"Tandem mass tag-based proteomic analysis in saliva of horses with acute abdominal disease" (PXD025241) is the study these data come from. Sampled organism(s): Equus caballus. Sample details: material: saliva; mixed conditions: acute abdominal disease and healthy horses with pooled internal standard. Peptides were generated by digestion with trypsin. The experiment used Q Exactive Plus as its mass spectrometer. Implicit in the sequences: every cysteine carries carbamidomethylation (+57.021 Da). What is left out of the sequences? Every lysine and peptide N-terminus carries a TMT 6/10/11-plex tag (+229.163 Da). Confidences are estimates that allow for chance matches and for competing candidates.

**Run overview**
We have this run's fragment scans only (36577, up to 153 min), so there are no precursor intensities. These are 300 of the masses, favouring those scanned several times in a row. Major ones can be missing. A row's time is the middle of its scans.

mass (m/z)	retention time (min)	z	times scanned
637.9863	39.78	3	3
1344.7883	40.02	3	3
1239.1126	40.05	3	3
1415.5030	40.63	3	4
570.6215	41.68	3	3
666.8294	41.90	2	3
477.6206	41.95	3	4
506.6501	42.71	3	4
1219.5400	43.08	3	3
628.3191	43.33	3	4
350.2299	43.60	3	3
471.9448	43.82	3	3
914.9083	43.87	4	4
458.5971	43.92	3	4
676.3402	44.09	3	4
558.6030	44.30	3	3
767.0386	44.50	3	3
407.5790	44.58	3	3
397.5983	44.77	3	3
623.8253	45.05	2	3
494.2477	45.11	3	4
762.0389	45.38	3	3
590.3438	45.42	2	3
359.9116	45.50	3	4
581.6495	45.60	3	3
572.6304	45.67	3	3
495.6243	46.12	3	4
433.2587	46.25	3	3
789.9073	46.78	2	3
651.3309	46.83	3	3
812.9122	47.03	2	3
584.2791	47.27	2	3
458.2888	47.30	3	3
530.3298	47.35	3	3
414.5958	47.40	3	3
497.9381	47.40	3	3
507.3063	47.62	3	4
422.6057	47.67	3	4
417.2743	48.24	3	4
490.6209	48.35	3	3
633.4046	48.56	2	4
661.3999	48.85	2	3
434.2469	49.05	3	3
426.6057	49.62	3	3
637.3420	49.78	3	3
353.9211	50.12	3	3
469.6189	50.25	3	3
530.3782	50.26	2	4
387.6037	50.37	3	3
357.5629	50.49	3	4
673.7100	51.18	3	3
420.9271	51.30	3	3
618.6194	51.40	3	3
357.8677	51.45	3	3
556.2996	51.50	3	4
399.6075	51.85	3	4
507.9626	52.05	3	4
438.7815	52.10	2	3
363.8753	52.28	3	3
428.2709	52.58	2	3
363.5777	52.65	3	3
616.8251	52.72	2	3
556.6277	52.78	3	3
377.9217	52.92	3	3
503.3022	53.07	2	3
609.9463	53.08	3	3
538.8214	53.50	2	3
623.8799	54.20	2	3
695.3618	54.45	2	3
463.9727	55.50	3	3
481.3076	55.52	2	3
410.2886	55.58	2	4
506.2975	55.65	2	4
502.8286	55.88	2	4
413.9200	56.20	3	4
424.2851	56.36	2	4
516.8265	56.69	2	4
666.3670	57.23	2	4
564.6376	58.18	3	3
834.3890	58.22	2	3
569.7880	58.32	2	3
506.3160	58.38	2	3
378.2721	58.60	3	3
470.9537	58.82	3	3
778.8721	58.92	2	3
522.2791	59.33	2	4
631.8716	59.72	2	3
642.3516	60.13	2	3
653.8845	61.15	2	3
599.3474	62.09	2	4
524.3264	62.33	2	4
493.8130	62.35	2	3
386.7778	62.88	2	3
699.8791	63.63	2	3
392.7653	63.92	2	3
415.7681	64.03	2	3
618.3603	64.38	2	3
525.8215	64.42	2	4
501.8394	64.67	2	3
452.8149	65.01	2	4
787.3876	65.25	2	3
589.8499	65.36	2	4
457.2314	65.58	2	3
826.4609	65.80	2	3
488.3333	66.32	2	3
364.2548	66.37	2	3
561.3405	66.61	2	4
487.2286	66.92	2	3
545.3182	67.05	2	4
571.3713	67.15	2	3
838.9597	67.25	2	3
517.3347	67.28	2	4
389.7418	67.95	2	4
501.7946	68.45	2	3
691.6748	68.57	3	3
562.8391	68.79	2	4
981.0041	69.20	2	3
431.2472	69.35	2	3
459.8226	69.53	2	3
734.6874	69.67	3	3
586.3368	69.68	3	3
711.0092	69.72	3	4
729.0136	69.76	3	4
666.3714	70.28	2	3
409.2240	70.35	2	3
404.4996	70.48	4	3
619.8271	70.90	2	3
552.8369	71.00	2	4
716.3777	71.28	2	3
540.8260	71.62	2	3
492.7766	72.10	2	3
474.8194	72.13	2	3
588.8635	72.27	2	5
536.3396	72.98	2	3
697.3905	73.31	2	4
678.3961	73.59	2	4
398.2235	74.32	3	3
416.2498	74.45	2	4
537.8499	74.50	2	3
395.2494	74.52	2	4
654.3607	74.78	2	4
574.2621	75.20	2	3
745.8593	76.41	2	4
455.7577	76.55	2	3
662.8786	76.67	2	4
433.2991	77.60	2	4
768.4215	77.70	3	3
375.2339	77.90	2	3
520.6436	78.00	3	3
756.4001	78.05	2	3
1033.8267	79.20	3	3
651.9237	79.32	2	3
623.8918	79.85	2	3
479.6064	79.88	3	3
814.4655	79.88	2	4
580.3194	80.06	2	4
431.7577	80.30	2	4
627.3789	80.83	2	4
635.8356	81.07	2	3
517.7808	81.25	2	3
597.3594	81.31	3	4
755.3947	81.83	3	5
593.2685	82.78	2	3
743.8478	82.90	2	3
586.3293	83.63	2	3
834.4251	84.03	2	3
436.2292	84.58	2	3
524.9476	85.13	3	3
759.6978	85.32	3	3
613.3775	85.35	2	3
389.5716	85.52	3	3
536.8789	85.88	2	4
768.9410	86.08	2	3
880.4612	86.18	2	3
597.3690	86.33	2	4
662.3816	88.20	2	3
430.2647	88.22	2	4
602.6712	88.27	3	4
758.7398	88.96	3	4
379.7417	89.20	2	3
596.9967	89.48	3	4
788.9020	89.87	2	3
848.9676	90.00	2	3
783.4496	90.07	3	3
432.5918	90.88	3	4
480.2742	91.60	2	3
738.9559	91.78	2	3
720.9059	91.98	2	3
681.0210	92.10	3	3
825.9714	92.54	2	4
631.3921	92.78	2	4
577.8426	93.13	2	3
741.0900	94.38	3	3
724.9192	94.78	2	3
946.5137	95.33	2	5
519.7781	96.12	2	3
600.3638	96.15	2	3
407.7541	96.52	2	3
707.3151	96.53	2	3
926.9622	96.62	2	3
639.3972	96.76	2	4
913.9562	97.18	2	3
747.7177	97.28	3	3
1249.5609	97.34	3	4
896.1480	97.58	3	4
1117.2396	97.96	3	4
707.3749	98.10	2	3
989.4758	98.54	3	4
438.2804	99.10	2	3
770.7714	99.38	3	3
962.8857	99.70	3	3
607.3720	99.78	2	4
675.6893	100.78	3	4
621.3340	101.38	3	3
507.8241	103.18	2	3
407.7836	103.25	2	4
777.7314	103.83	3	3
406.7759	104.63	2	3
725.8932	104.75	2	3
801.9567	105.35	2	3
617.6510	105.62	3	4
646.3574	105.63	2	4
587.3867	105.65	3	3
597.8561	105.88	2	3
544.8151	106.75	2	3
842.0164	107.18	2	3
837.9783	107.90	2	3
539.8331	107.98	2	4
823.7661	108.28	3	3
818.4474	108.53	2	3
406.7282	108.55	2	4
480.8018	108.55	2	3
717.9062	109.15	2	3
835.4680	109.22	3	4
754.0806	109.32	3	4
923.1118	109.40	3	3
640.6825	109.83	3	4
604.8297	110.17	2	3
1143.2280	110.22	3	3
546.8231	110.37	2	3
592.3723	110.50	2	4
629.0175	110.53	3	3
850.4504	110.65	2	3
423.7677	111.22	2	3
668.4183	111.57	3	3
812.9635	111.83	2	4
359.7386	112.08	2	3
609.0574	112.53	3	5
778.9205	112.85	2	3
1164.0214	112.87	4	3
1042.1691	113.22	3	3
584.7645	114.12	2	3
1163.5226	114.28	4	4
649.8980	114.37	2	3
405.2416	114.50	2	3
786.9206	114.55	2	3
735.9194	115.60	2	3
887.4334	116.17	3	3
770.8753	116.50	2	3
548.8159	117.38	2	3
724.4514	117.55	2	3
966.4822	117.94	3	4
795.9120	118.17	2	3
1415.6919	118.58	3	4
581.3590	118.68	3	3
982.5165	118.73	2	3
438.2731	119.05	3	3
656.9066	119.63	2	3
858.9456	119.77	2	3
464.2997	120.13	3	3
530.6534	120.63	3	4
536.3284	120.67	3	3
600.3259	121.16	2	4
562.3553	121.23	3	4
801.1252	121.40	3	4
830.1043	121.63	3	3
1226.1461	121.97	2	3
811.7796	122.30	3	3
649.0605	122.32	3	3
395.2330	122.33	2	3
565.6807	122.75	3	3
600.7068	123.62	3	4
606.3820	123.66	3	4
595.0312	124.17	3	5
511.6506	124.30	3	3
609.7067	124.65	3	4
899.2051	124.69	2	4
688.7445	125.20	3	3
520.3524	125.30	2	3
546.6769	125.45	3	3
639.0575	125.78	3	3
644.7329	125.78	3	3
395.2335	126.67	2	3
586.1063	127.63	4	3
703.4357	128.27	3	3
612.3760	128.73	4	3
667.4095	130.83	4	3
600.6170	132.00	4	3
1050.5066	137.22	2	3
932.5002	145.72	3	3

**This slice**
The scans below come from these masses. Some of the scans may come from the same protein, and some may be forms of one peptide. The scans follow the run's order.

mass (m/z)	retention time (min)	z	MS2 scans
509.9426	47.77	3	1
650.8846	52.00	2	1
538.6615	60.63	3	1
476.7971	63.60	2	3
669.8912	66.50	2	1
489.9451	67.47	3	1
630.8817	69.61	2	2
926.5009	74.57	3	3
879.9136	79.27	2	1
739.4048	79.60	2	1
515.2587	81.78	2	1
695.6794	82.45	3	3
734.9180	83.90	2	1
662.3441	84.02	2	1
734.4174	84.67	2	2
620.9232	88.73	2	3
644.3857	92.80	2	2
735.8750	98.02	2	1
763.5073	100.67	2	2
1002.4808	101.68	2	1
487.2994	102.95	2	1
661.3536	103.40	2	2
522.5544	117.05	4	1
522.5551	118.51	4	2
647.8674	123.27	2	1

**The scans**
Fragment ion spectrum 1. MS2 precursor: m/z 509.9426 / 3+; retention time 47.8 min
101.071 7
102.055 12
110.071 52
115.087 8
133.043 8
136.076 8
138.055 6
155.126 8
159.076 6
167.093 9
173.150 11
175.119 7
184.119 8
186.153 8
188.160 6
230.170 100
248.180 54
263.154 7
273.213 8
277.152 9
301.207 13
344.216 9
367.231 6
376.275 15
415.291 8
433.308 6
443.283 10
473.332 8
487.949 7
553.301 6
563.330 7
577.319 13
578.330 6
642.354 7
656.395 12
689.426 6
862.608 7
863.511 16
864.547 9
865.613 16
Candidates: unassigned

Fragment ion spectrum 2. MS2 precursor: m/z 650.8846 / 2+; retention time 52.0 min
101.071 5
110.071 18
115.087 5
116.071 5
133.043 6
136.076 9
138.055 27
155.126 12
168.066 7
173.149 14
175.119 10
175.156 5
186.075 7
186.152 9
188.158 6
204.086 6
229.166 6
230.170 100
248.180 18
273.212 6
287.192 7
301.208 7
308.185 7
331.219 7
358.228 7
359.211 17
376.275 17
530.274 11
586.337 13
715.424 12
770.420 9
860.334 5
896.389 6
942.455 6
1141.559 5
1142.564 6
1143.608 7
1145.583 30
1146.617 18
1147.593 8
Candidates: unidentified

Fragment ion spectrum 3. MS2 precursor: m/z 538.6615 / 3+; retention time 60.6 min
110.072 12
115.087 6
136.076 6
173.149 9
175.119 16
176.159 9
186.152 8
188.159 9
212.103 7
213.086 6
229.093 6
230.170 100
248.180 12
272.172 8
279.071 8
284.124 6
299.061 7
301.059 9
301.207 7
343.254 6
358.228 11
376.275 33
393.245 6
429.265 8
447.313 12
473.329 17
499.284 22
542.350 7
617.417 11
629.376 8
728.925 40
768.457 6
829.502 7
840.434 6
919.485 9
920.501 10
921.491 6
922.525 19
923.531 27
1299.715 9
Candidates:
1) QAISRPDAVAK (prob. 99%)
Ions assigned: {"whole tag": 230.170, "int(PDA)": 284.124, "b1": 358.228, "y1": 376.275, "b5^2+": 393.245, "b2": 429.265, "y2": 447.313, "b7^2+": 499.284, "b3": 542.350, "y4": 617.417, "b4": 629.376, "b5-NH3": 768.457, "y6": 829.502}

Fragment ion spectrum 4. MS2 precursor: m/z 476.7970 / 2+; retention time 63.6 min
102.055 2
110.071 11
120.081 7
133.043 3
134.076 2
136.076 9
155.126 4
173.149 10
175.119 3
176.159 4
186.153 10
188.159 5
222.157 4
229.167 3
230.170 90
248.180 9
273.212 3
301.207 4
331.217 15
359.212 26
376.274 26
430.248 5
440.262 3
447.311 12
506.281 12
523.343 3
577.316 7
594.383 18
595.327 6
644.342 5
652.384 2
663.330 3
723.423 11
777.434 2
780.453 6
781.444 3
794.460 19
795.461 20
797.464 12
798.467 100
Candidates: unassigned

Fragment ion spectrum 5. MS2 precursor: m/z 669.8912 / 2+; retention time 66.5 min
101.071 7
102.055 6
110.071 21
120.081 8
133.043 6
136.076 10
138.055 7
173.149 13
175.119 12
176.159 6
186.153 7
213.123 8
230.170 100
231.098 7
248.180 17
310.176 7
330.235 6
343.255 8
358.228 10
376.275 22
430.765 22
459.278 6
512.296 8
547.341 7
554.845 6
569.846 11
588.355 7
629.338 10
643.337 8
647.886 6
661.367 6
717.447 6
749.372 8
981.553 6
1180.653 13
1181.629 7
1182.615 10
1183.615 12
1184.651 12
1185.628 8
Candidates:
1) QTYGLGGGK (prob. 99%)
Ions assigned: {"imm. Q": 101.071, "imm. Y": 136.076, "whole tag": 230.170, "a1": 330.235, "b1": 358.228, "y1": 376.275, "b2": 459.278, "y4": 547.341, "y6": 717.447, "y8": 981.553}

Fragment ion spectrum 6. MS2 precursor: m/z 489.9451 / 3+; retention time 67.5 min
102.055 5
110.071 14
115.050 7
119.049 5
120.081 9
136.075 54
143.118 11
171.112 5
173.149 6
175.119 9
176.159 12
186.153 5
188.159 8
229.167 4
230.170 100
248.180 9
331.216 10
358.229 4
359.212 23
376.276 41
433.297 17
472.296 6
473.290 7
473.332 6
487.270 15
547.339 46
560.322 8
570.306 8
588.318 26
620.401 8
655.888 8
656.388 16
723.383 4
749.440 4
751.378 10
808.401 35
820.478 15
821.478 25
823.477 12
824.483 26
Relative to scan 5, the neutral mass is about 129.05 Da heavier. The peaks in common include that scan's y1 and y4. Moved by the same mass: that scan's b1 to 487.270 (b2 here), b2 to 588.318 (b3 here).
Candidates:
1) EQTYGLGGGK (prob. 99%)
Ions assigned: {"imm. E": 102.055, "int(GG)": 115.050, "imm. Y": 136.075, "int(GL-CO)": 143.118, "int(GL)": 171.112, "whole tag": 230.170, "a1": 331.216, "b1": 359.212, "y1": 376.276, "y2": 433.297, "y3-NH3": 473.290, "b2": 487.270, "y4": 547.339, "a3": 560.322, "b3-H2O": 570.306, "b3": 588.318, "a4": 723.383, "b4": 751.378, "b5": 808.401}

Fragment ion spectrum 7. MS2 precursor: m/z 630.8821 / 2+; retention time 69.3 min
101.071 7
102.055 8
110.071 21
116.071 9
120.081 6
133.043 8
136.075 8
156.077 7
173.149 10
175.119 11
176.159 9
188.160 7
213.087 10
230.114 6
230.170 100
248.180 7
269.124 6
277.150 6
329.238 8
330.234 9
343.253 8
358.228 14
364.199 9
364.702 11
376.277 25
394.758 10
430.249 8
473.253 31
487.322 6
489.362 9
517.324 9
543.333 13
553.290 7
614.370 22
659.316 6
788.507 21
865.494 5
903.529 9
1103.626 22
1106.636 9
Candidates:
1) QN(deam)GEILK (prob. 98%)
Ions assigned: {"imm. Q": 101.071, "imm. E": 102.055, "whole tag": 230.170, "a1": 330.234, "b1": 358.228, "y1": 376.277, "y5^2+": 394.758, "b2": 473.253, "y2": 489.362, "b4": 659.316, "y5": 788.507, "y6": 903.529}

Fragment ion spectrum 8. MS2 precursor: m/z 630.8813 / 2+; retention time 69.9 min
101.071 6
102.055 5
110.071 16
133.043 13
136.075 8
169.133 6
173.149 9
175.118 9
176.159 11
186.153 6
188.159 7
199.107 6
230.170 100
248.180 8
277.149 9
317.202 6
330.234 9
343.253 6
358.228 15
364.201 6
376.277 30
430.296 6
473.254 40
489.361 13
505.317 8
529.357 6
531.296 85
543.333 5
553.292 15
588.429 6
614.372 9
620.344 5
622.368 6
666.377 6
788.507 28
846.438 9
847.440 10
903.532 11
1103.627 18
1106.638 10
The same precursor as scan 7. Shared peaks include that scan's b1, b2, y1, y2, y5 and y6.
Candidates:
1) QN(deam)GEILK (prob. 98%)
Ions assigned: {"imm. Q": 101.071, "imm. E": 102.055, "whole tag": 230.170, "a1": 330.234, "b1": 358.228, "y1": 376.277, "b2": 473.254, "y2": 489.361, "prec-NH3^2+": 622.368, "y5": 788.507, "y6": 903.532}

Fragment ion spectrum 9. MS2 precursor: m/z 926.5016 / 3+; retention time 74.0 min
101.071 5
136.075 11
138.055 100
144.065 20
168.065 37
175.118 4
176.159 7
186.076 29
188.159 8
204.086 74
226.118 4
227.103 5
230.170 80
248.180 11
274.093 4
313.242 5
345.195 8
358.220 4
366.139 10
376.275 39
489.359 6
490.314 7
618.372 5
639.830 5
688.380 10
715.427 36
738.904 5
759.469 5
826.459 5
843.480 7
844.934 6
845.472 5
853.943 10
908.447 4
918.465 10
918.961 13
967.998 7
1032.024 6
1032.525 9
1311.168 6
Candidates:
1) DGKPVESGFTTEEVQPQNK (prob. 99%)
Ions assigned: {"imm. Q": 101.071, "whole tag": 230.170, "b1": 345.195, "y4^2+": 358.220, "y1": 376.275, "y2": 490.314, "y3": 618.372, "b9^2+": 688.380, "y4": 715.427, "b10^2+": 738.904, "b3": 759.469, "y5-NH3": 826.459, "y5": 843.480, "b12-H2O^2+": 844.934, "b12^2+": 853.943, "b13^2+": 918.465, "b13^2+ isotope": 918.961, "b14^2+": 967.998, "b15^2+": 1032.024, "b15^2+ isotope": 1032.525}

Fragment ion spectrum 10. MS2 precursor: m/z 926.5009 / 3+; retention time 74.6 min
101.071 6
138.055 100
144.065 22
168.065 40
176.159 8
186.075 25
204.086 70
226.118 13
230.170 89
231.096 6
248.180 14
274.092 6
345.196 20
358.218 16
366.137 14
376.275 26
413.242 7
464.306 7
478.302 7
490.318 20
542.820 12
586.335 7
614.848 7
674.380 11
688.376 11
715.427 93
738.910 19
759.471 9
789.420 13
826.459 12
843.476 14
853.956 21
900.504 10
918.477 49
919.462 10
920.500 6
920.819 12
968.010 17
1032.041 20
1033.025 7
Same precursor as scan 9. The peaks in common include scan 9's b13^2+, b14^2+, b15^2+, y1, y2, y4, y4^2+ and y5.
Candidates:
1) DGKPVESGFTTEEVQPQNK (prob. 99%)
Ions assigned: {"imm. Q": 101.071, "int(QP)": 226.118, "whole tag": 230.170, "int(TE)": 231.096, "b1": 345.196, "y4^2+": 358.218, "y1": 376.275, "b5^2+": 478.302, "y2": 490.318, "b6^2+": 542.820, "b7^2+": 586.335, "b8^2+": 614.848, "b9^2+": 688.376, "y4": 715.427, "b10^2+": 738.910, "b3": 759.471, "b11^2+": 789.420, "y5-NH3": 826.459, "y5": 843.476, "b12^2+": 853.956, "b13^2+": 918.477, "prec-H2O^3+": 920.500, "prec-NH3^3+": 920.819, "b14^2+": 968.010, "b15^2+": 1032.041}

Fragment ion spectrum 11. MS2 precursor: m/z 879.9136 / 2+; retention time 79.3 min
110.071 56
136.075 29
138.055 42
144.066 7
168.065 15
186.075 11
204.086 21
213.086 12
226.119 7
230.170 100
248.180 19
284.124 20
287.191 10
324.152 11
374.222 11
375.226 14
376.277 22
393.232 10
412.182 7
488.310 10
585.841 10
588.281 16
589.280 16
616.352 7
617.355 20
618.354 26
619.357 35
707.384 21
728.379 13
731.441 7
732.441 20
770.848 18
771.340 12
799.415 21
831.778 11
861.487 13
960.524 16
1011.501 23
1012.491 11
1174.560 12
Candidates:
1) YFSTAPDYHNDVT (prob. 99%)
Ions assigned: {"imm. H": 110.071, "imm. Y": 136.075, "whole tag": 230.170, "int(APD)": 284.124, "b1": 393.232, "b4": 728.379, "b11^2+": 770.848, "b5": 799.415, "b7": 1011.501, "b8": 1174.560}

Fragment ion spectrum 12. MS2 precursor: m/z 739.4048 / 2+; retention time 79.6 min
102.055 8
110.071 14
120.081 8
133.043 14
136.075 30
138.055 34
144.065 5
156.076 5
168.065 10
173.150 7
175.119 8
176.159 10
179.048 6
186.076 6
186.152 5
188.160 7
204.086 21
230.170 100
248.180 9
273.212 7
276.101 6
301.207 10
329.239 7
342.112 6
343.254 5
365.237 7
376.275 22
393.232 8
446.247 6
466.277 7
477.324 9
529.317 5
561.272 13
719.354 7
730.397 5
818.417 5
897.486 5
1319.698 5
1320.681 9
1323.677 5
Candidates:
1) ESDWLNQK (prob. 35%)
2) something else (prob. 65%)
Ions assigned: {"imm. E": 102.055, "whole tag": 230.170, "y1": 376.275, "b2": 446.247, "b3": 561.272, "prec-H2O^2+": 730.397}

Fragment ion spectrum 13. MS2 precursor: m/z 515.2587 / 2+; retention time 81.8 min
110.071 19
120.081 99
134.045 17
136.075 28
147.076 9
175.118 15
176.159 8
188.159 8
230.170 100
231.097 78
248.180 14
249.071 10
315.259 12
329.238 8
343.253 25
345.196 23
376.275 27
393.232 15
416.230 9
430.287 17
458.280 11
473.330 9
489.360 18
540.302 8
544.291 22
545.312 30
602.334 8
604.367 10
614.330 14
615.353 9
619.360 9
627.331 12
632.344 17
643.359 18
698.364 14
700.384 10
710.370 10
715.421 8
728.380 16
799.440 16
Candidates:
1) YFSTAPD (prob. 99%)
Ions assigned: {"imm. F": 120.081, "y1": 134.045, "imm. Y": 136.075, "whole tag": 230.170, "y2": 231.097, "b1": 393.232, "b2": 540.302, "b3": 627.331, "a4": 700.384, "b4-H2O": 710.370, "b4": 728.380}

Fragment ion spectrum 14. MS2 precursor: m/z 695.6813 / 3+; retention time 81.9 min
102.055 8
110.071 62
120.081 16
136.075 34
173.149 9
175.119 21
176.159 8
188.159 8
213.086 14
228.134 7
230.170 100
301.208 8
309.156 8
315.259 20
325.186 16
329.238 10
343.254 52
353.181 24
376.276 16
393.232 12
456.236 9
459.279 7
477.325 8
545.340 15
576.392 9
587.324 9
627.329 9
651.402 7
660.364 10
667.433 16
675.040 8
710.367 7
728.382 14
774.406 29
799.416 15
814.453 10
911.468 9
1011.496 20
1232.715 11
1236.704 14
Relative to scan 11, the neutral mass is about 326.21 Da heavier. The peaks in common include scan 11's b1, b4, b5 and b7.
Candidates:
1) YFSTAPDYHNDVTGIR (prob. 99%)
Ions assigned: {"imm. H": 110.071, "imm. F": 120.081, "imm. Y": 136.075, "y1": 175.119, "int(PD)": 213.086, "whole tag": 230.170, "b1": 393.232, "y8^2+": 456.236, "y5": 545.340, "b3": 627.329, "y6": 660.364, "b4-H2O": 710.367, "b4": 728.382, "y7": 774.406, "b5": 799.416, "y8": 911.468, "b7": 1011.496}

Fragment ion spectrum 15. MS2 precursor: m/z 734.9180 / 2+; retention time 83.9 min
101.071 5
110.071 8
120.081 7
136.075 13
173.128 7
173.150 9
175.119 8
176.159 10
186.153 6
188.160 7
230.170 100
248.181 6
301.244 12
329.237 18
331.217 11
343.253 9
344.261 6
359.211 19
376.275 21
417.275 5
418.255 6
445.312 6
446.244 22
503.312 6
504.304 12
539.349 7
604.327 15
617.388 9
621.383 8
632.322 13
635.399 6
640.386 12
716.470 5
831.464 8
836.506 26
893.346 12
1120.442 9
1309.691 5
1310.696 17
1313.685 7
Candidates:
1) ESWPVTYK with an M+1 precursor (prob. 99%)
Ions assigned: {"imm. Y": 136.075, "whole tag": 230.170, "a1": 331.217, "b1": 359.211, "y1": 376.275, "b2": 446.244, "a3": 604.327, "b3": 632.322, "y3": 640.386, "y5": 836.506}

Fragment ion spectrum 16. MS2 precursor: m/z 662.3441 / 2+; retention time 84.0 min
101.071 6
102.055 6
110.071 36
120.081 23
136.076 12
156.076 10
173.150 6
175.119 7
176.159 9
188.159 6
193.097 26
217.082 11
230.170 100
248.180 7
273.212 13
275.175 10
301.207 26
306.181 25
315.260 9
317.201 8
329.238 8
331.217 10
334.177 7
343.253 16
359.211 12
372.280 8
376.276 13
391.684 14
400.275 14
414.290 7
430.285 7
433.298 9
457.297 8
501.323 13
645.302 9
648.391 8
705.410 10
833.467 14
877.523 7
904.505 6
Candidates:
1) LASFGQAEGNT (prob. 99%)
Ions assigned: {"imm. Q": 101.071, "y1-H2O": 102.055, "imm. F": 120.081, "y2-NH3": 217.082, "whole tag": 230.170, "a1": 315.260, "b1": 343.253, "b2": 414.290, "b3": 501.323, "b4": 648.391, "b5": 705.410, "b6": 833.467, "b7": 904.505}

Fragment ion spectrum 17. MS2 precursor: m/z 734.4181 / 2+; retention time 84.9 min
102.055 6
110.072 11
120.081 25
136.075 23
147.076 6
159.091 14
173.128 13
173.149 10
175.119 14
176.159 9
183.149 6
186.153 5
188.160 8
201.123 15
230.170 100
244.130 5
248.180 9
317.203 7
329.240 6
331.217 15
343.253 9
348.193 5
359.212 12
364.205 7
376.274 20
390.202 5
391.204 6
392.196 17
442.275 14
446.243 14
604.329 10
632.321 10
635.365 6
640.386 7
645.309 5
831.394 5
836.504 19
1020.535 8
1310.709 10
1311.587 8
Candidates:
1) ESWPVTYK (prob. 98%)
Ions assigned: {"imm. E": 102.055, "imm. Y": 136.075, "imm. W": 159.091, "whole tag": 230.170, "a1": 331.217, "b1": 359.212, "y1": 376.274, "b2": 446.243, "a3": 604.329, "b3": 632.321, "y3": 640.386, "y5": 836.504}

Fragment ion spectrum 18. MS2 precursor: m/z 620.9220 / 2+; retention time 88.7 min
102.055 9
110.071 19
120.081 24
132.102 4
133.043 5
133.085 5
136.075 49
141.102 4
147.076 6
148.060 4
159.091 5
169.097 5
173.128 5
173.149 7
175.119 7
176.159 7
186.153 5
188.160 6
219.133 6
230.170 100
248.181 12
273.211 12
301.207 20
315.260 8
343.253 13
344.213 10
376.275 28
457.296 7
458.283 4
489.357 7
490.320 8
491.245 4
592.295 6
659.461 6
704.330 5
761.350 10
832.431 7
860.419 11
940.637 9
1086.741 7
Candidates:
1) APALGLIK (prob. 98%)
Ions assigned: {"whole tag": 230.170, "a1": 273.211, "b1": 301.207, "y1": 376.275, "y2": 489.357, "y4": 659.461, "y7": 940.637}

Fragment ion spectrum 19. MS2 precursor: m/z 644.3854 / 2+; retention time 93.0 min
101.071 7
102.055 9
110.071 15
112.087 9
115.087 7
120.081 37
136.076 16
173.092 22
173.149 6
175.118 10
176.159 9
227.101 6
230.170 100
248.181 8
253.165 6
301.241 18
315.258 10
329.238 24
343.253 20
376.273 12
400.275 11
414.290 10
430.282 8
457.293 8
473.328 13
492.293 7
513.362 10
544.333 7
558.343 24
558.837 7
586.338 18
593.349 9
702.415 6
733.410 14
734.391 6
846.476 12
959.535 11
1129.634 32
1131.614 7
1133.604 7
Candidates:
1) VQEFLLRPG (prob. 99%)
Ions assigned: {"imm. Q": 101.071, "imm. E": 102.055, "imm. R-NH3": 112.087, "imm. F": 120.081, "y2": 173.092, "whole tag": 230.170, "a1": 301.241, "b1": 329.238, "b2": 457.293, "b7^2+": 558.343, "b3": 586.338, "b4": 733.410, "b5": 846.476, "y8": 959.535}

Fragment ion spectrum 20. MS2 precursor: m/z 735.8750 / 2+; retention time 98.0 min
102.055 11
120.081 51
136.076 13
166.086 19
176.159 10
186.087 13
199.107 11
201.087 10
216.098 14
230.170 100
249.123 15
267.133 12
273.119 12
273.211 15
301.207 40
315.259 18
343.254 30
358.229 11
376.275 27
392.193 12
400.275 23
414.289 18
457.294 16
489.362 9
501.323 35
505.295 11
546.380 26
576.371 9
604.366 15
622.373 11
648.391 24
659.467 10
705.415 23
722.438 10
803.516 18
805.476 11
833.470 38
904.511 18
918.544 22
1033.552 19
Against scan 16, the neutral mass is about 147.06 Da heavier. The peaks in common include that scan's b1, b2, b3, b4, b5, b6 and b7.
Candidates:
1) LASFGQAEGNTF (prob. 99%)
Ions assigned: {"imm. E": 102.055, "imm. F": 120.081, "y1": 166.086, "whole tag": 230.170, "y2-H2O": 249.123, "y2": 267.133, "int(GNT)": 273.119, "a1": 315.259, "b1": 343.254, "b2": 414.289, "b3": 501.323, "b4": 648.391, "b5": 705.415, "a6": 805.476, "b6": 833.470, "b7": 904.511, "b8": 1033.552}

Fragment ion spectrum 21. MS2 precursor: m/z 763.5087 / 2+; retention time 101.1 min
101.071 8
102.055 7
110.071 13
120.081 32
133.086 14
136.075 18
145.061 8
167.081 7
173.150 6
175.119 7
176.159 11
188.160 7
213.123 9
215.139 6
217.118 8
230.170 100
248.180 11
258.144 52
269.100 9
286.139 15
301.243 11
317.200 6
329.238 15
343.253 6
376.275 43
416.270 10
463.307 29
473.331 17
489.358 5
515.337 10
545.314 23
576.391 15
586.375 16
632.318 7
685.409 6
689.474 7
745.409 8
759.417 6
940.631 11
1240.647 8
Relative to scan 18, the neutral mass is about 285.17 Da heavier. Recurring here: that scan's y1, y2 and y7. Moved by the same mass: that scan's b1 to 586.375 (b4 here).
Candidates:
1) VSVAPALGLIK (prob. 99%)
Ions assigned: {"whole tag": 230.170, "int(SVA)": 258.144, "a1": 301.243, "b1": 329.238, "y1": 376.275, "b2": 416.270, "y2": 489.358, "b3": 515.337, "b4": 586.375, "y7": 940.631}

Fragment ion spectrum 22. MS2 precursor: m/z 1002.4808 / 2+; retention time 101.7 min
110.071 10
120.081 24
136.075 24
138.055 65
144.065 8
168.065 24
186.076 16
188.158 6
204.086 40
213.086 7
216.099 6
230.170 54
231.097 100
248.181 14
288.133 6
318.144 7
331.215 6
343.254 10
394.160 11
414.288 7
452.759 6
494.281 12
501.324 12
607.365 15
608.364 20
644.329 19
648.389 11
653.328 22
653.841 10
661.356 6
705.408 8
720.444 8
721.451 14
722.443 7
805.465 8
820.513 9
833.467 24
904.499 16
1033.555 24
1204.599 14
Against scan 20, the neutral mass is about 533.21 Da heavier. Recurring here: scan 20's b1, b2, b3, b4, b5, b6, b7 and b8.
Candidates:
1) LASFGQAEGNTFSAYPD (prob. 99%)
Ions assigned: {"imm. F": 120.081, "imm. Y": 136.075, "y2-H2O": 213.086, "int(NT)": 216.099, "whole tag": 230.170, "y2": 231.097, "b1": 343.254, "y3": 394.160, "b2": 414.288, "b3": 501.324, "b4": 648.389, "b5": 705.408, "b6": 833.467, "b7": 904.499, "b8": 1033.555, "b10": 1204.599}

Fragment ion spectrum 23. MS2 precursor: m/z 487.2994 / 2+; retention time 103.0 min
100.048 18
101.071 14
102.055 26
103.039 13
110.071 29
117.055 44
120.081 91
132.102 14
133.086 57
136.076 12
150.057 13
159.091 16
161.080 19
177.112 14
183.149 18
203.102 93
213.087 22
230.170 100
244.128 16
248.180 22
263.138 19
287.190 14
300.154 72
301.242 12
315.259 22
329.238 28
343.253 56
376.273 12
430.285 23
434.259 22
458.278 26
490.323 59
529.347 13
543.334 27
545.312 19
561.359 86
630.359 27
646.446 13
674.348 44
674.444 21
Candidates:
1) IFAIPPS (prob. 90%)
Ions assigned: {"imm. F": 120.081, "y2": 203.102, "whole tag": 230.170, "y3": 300.154, "a1": 315.259, "b1": 343.253, "b2": 490.323, "b3": 561.359, "a4": 646.446, "b4": 674.444}

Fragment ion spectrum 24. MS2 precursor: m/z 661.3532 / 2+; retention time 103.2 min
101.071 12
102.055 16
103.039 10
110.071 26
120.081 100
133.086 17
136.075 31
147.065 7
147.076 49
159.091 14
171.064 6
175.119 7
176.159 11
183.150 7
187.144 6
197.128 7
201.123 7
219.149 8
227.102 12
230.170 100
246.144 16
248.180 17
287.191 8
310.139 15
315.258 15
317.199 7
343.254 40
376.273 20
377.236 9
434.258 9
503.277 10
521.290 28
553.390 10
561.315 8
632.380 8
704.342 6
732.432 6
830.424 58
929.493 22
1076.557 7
Candidates:
1) GFSPPDVFVQ (prob. 99%)
Ions assigned: {"imm. Q": 101.071, "imm. F": 120.081, "y1": 147.076, "whole tag": 230.170, "y2": 246.144, "b1": 287.191, "int(PPD)": 310.139, "b2": 434.258, "b3-H2O": 503.277, "b3": 521.290, "b6": 830.424, "b7": 929.493, "b8": 1076.557}

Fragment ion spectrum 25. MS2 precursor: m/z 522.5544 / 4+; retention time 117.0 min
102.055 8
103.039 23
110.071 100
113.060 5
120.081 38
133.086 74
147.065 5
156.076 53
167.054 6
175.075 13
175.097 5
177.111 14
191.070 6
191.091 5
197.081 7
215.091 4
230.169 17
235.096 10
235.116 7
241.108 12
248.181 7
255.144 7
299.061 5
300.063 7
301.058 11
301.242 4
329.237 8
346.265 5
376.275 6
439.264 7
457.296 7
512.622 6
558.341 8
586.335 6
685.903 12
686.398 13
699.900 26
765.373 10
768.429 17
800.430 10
Against scan 19, the neutral mass is about 799.43 Da heavier. Shared peaks include scan 19's b1, b2, b3 and b7^2+.
Candidates:
1) VQEFLLRPGEHIIAVH (prob. 99%)
Ions assigned: {"imm. E": 102.055, "imm. H": 110.071, "imm. F": 120.081, "y1": 156.076, "whole tag": 230.169, "y2": 255.144, "a1": 301.242, "b1": 329.237, "y4": 439.264, "b2": 457.296, "b11^3+": 512.622, "b7^2+": 558.341, "b3": 586.335, "b10^2+": 699.900, "b11^2+": 768.429}

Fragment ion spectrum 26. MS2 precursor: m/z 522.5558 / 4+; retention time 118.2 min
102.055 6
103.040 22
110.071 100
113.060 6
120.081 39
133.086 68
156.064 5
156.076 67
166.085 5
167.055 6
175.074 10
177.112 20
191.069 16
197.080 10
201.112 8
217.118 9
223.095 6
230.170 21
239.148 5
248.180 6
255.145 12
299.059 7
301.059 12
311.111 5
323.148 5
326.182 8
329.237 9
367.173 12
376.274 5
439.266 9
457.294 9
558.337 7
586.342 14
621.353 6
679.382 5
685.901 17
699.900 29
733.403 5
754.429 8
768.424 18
The same precursor as scan 25. Recurring here: that scan's b2, b3, b7^2+, b10^2+, b11^2+, y1, y2 and y4.
Candidates:
1) VQEFLLRPGEHIIAVH (prob. 99%)
Ions assigned: {"imm. E": 102.055, "imm. H": 110.071, "imm. F": 120.081, "y1": 156.076, "whole tag": 230.170, "y2": 255.145, "y3": 326.182, "b1": 329.237, "y4": 439.266, "b2": 457.294, "b7^2+": 558.337, "b3": 586.342, "y11^2+": 621.353, "b10^2+": 699.900, "b4": 733.403, "b11^2+": 768.424}

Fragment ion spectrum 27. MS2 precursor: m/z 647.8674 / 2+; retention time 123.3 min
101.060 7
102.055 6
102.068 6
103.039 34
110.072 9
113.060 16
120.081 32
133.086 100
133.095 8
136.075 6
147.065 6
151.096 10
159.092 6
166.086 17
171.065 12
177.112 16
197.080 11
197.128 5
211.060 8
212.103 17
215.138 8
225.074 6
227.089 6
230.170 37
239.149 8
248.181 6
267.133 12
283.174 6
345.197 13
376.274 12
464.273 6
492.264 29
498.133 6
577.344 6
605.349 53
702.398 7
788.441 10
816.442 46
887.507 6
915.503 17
Candidates:
1) DFLPNVITF (prob. 99%)
Ions assigned: {"imm. F": 120.081, "y1": 166.086, "whole tag": 230.170, "y2": 267.133, "b1": 345.197, "a2": 464.273, "b2": 492.264, "b3": 605.349, "b4": 702.398, "b5": 816.442, "b6": 915.503}

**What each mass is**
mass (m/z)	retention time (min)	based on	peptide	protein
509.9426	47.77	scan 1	unlabelled	-
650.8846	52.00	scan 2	unlabelled	-
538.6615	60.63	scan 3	QAISRPDAVAK	IGHM
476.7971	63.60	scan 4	unlabelled	-
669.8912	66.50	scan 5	QTYGLGGGK	Jacalin-type lectin domain-containing protein (A0A3Q2I8J7)
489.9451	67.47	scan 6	EQTYGLGGGK	Jacalin-type lectin domain-containing protein (A0A3Q2I8J7)
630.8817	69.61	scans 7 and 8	QN(deam)GEILK	IGHM
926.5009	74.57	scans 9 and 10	DGKPVESGFTTEEVQPQNK	IGHM
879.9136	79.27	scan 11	YFSTAPDYHNDVT	Jacalin-type lectin domain-containing protein (A0A3Q2I8J7)
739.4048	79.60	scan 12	ESDWLNQK (only a guess)	IGHM, if the peptide is right
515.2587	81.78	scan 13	YFSTAPD	Jacalin-type lectin domain-containing protein (A0A3Q2I8J7)
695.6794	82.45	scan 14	YFSTAPDYHNDVTGIR	Jacalin-type lectin domain-containing protein (A0A3Q2I8J7)
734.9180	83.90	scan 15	ESWPVTYK with an M+1 precursor	IGHM
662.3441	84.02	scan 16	LASFGQAEGNT	Jacalin-type lectin domain-containing protein (A0A3Q2I8J7)
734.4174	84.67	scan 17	ESWPVTYK	IGHM
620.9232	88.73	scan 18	APALGLIK	Jacalin-type lectin domain-containing protein (A0A3Q2I8J7)
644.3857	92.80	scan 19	VQEFLLRPG	Jacalin-type lectin domain-containing protein (A0A3Q2I8J7)
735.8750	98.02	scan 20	LASFGQAEGNTF	Jacalin-type lectin domain-containing protein (A0A3Q2I8J7)
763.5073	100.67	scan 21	VSVAPALGLIK	Jacalin-type lectin domain-containing protein (A0A3Q2I8J7)
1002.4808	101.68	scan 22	LASFGQAEGNTFSAYPD	Jacalin-type lectin domain-containing protein (A0A3Q2I8J7)
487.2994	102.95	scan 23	IFAIPPS	IGHM
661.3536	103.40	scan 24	GFSPPDVFVQ	IGHM
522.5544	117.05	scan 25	VQEFLLRPGEHIIAVH	Jacalin-type lectin domain-containing protein (A0A3Q2I8J7)
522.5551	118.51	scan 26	VQEFLLRPGEHIIAVH	Jacalin-type lectin domain-containing protein (A0A3Q2I8J7)
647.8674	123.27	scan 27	DFLPNVITF	IGHM

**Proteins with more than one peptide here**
- Scans 3, 7, 8, 9, 10, 15, 17, 23, 24 and 27: 7 peptides of Ig mu chain C region (IGHM, A0A3Q2H908). These scans cover residues 161-169, 278-304, 351-357, 389-395, 443-453 and 482-491 of its 601 residues. Scan 12 may belong here too.
- Scans 5, 6, 11, 13, 14, 16, 18, 19, 20, 21, 22, 25 and 26: 12 peptides of Jacalin-type lectin domain-containing protein (A0A3Q2I8J7). These scans cover residues 63-99, 120-135 and 154-170 of its 216 residues.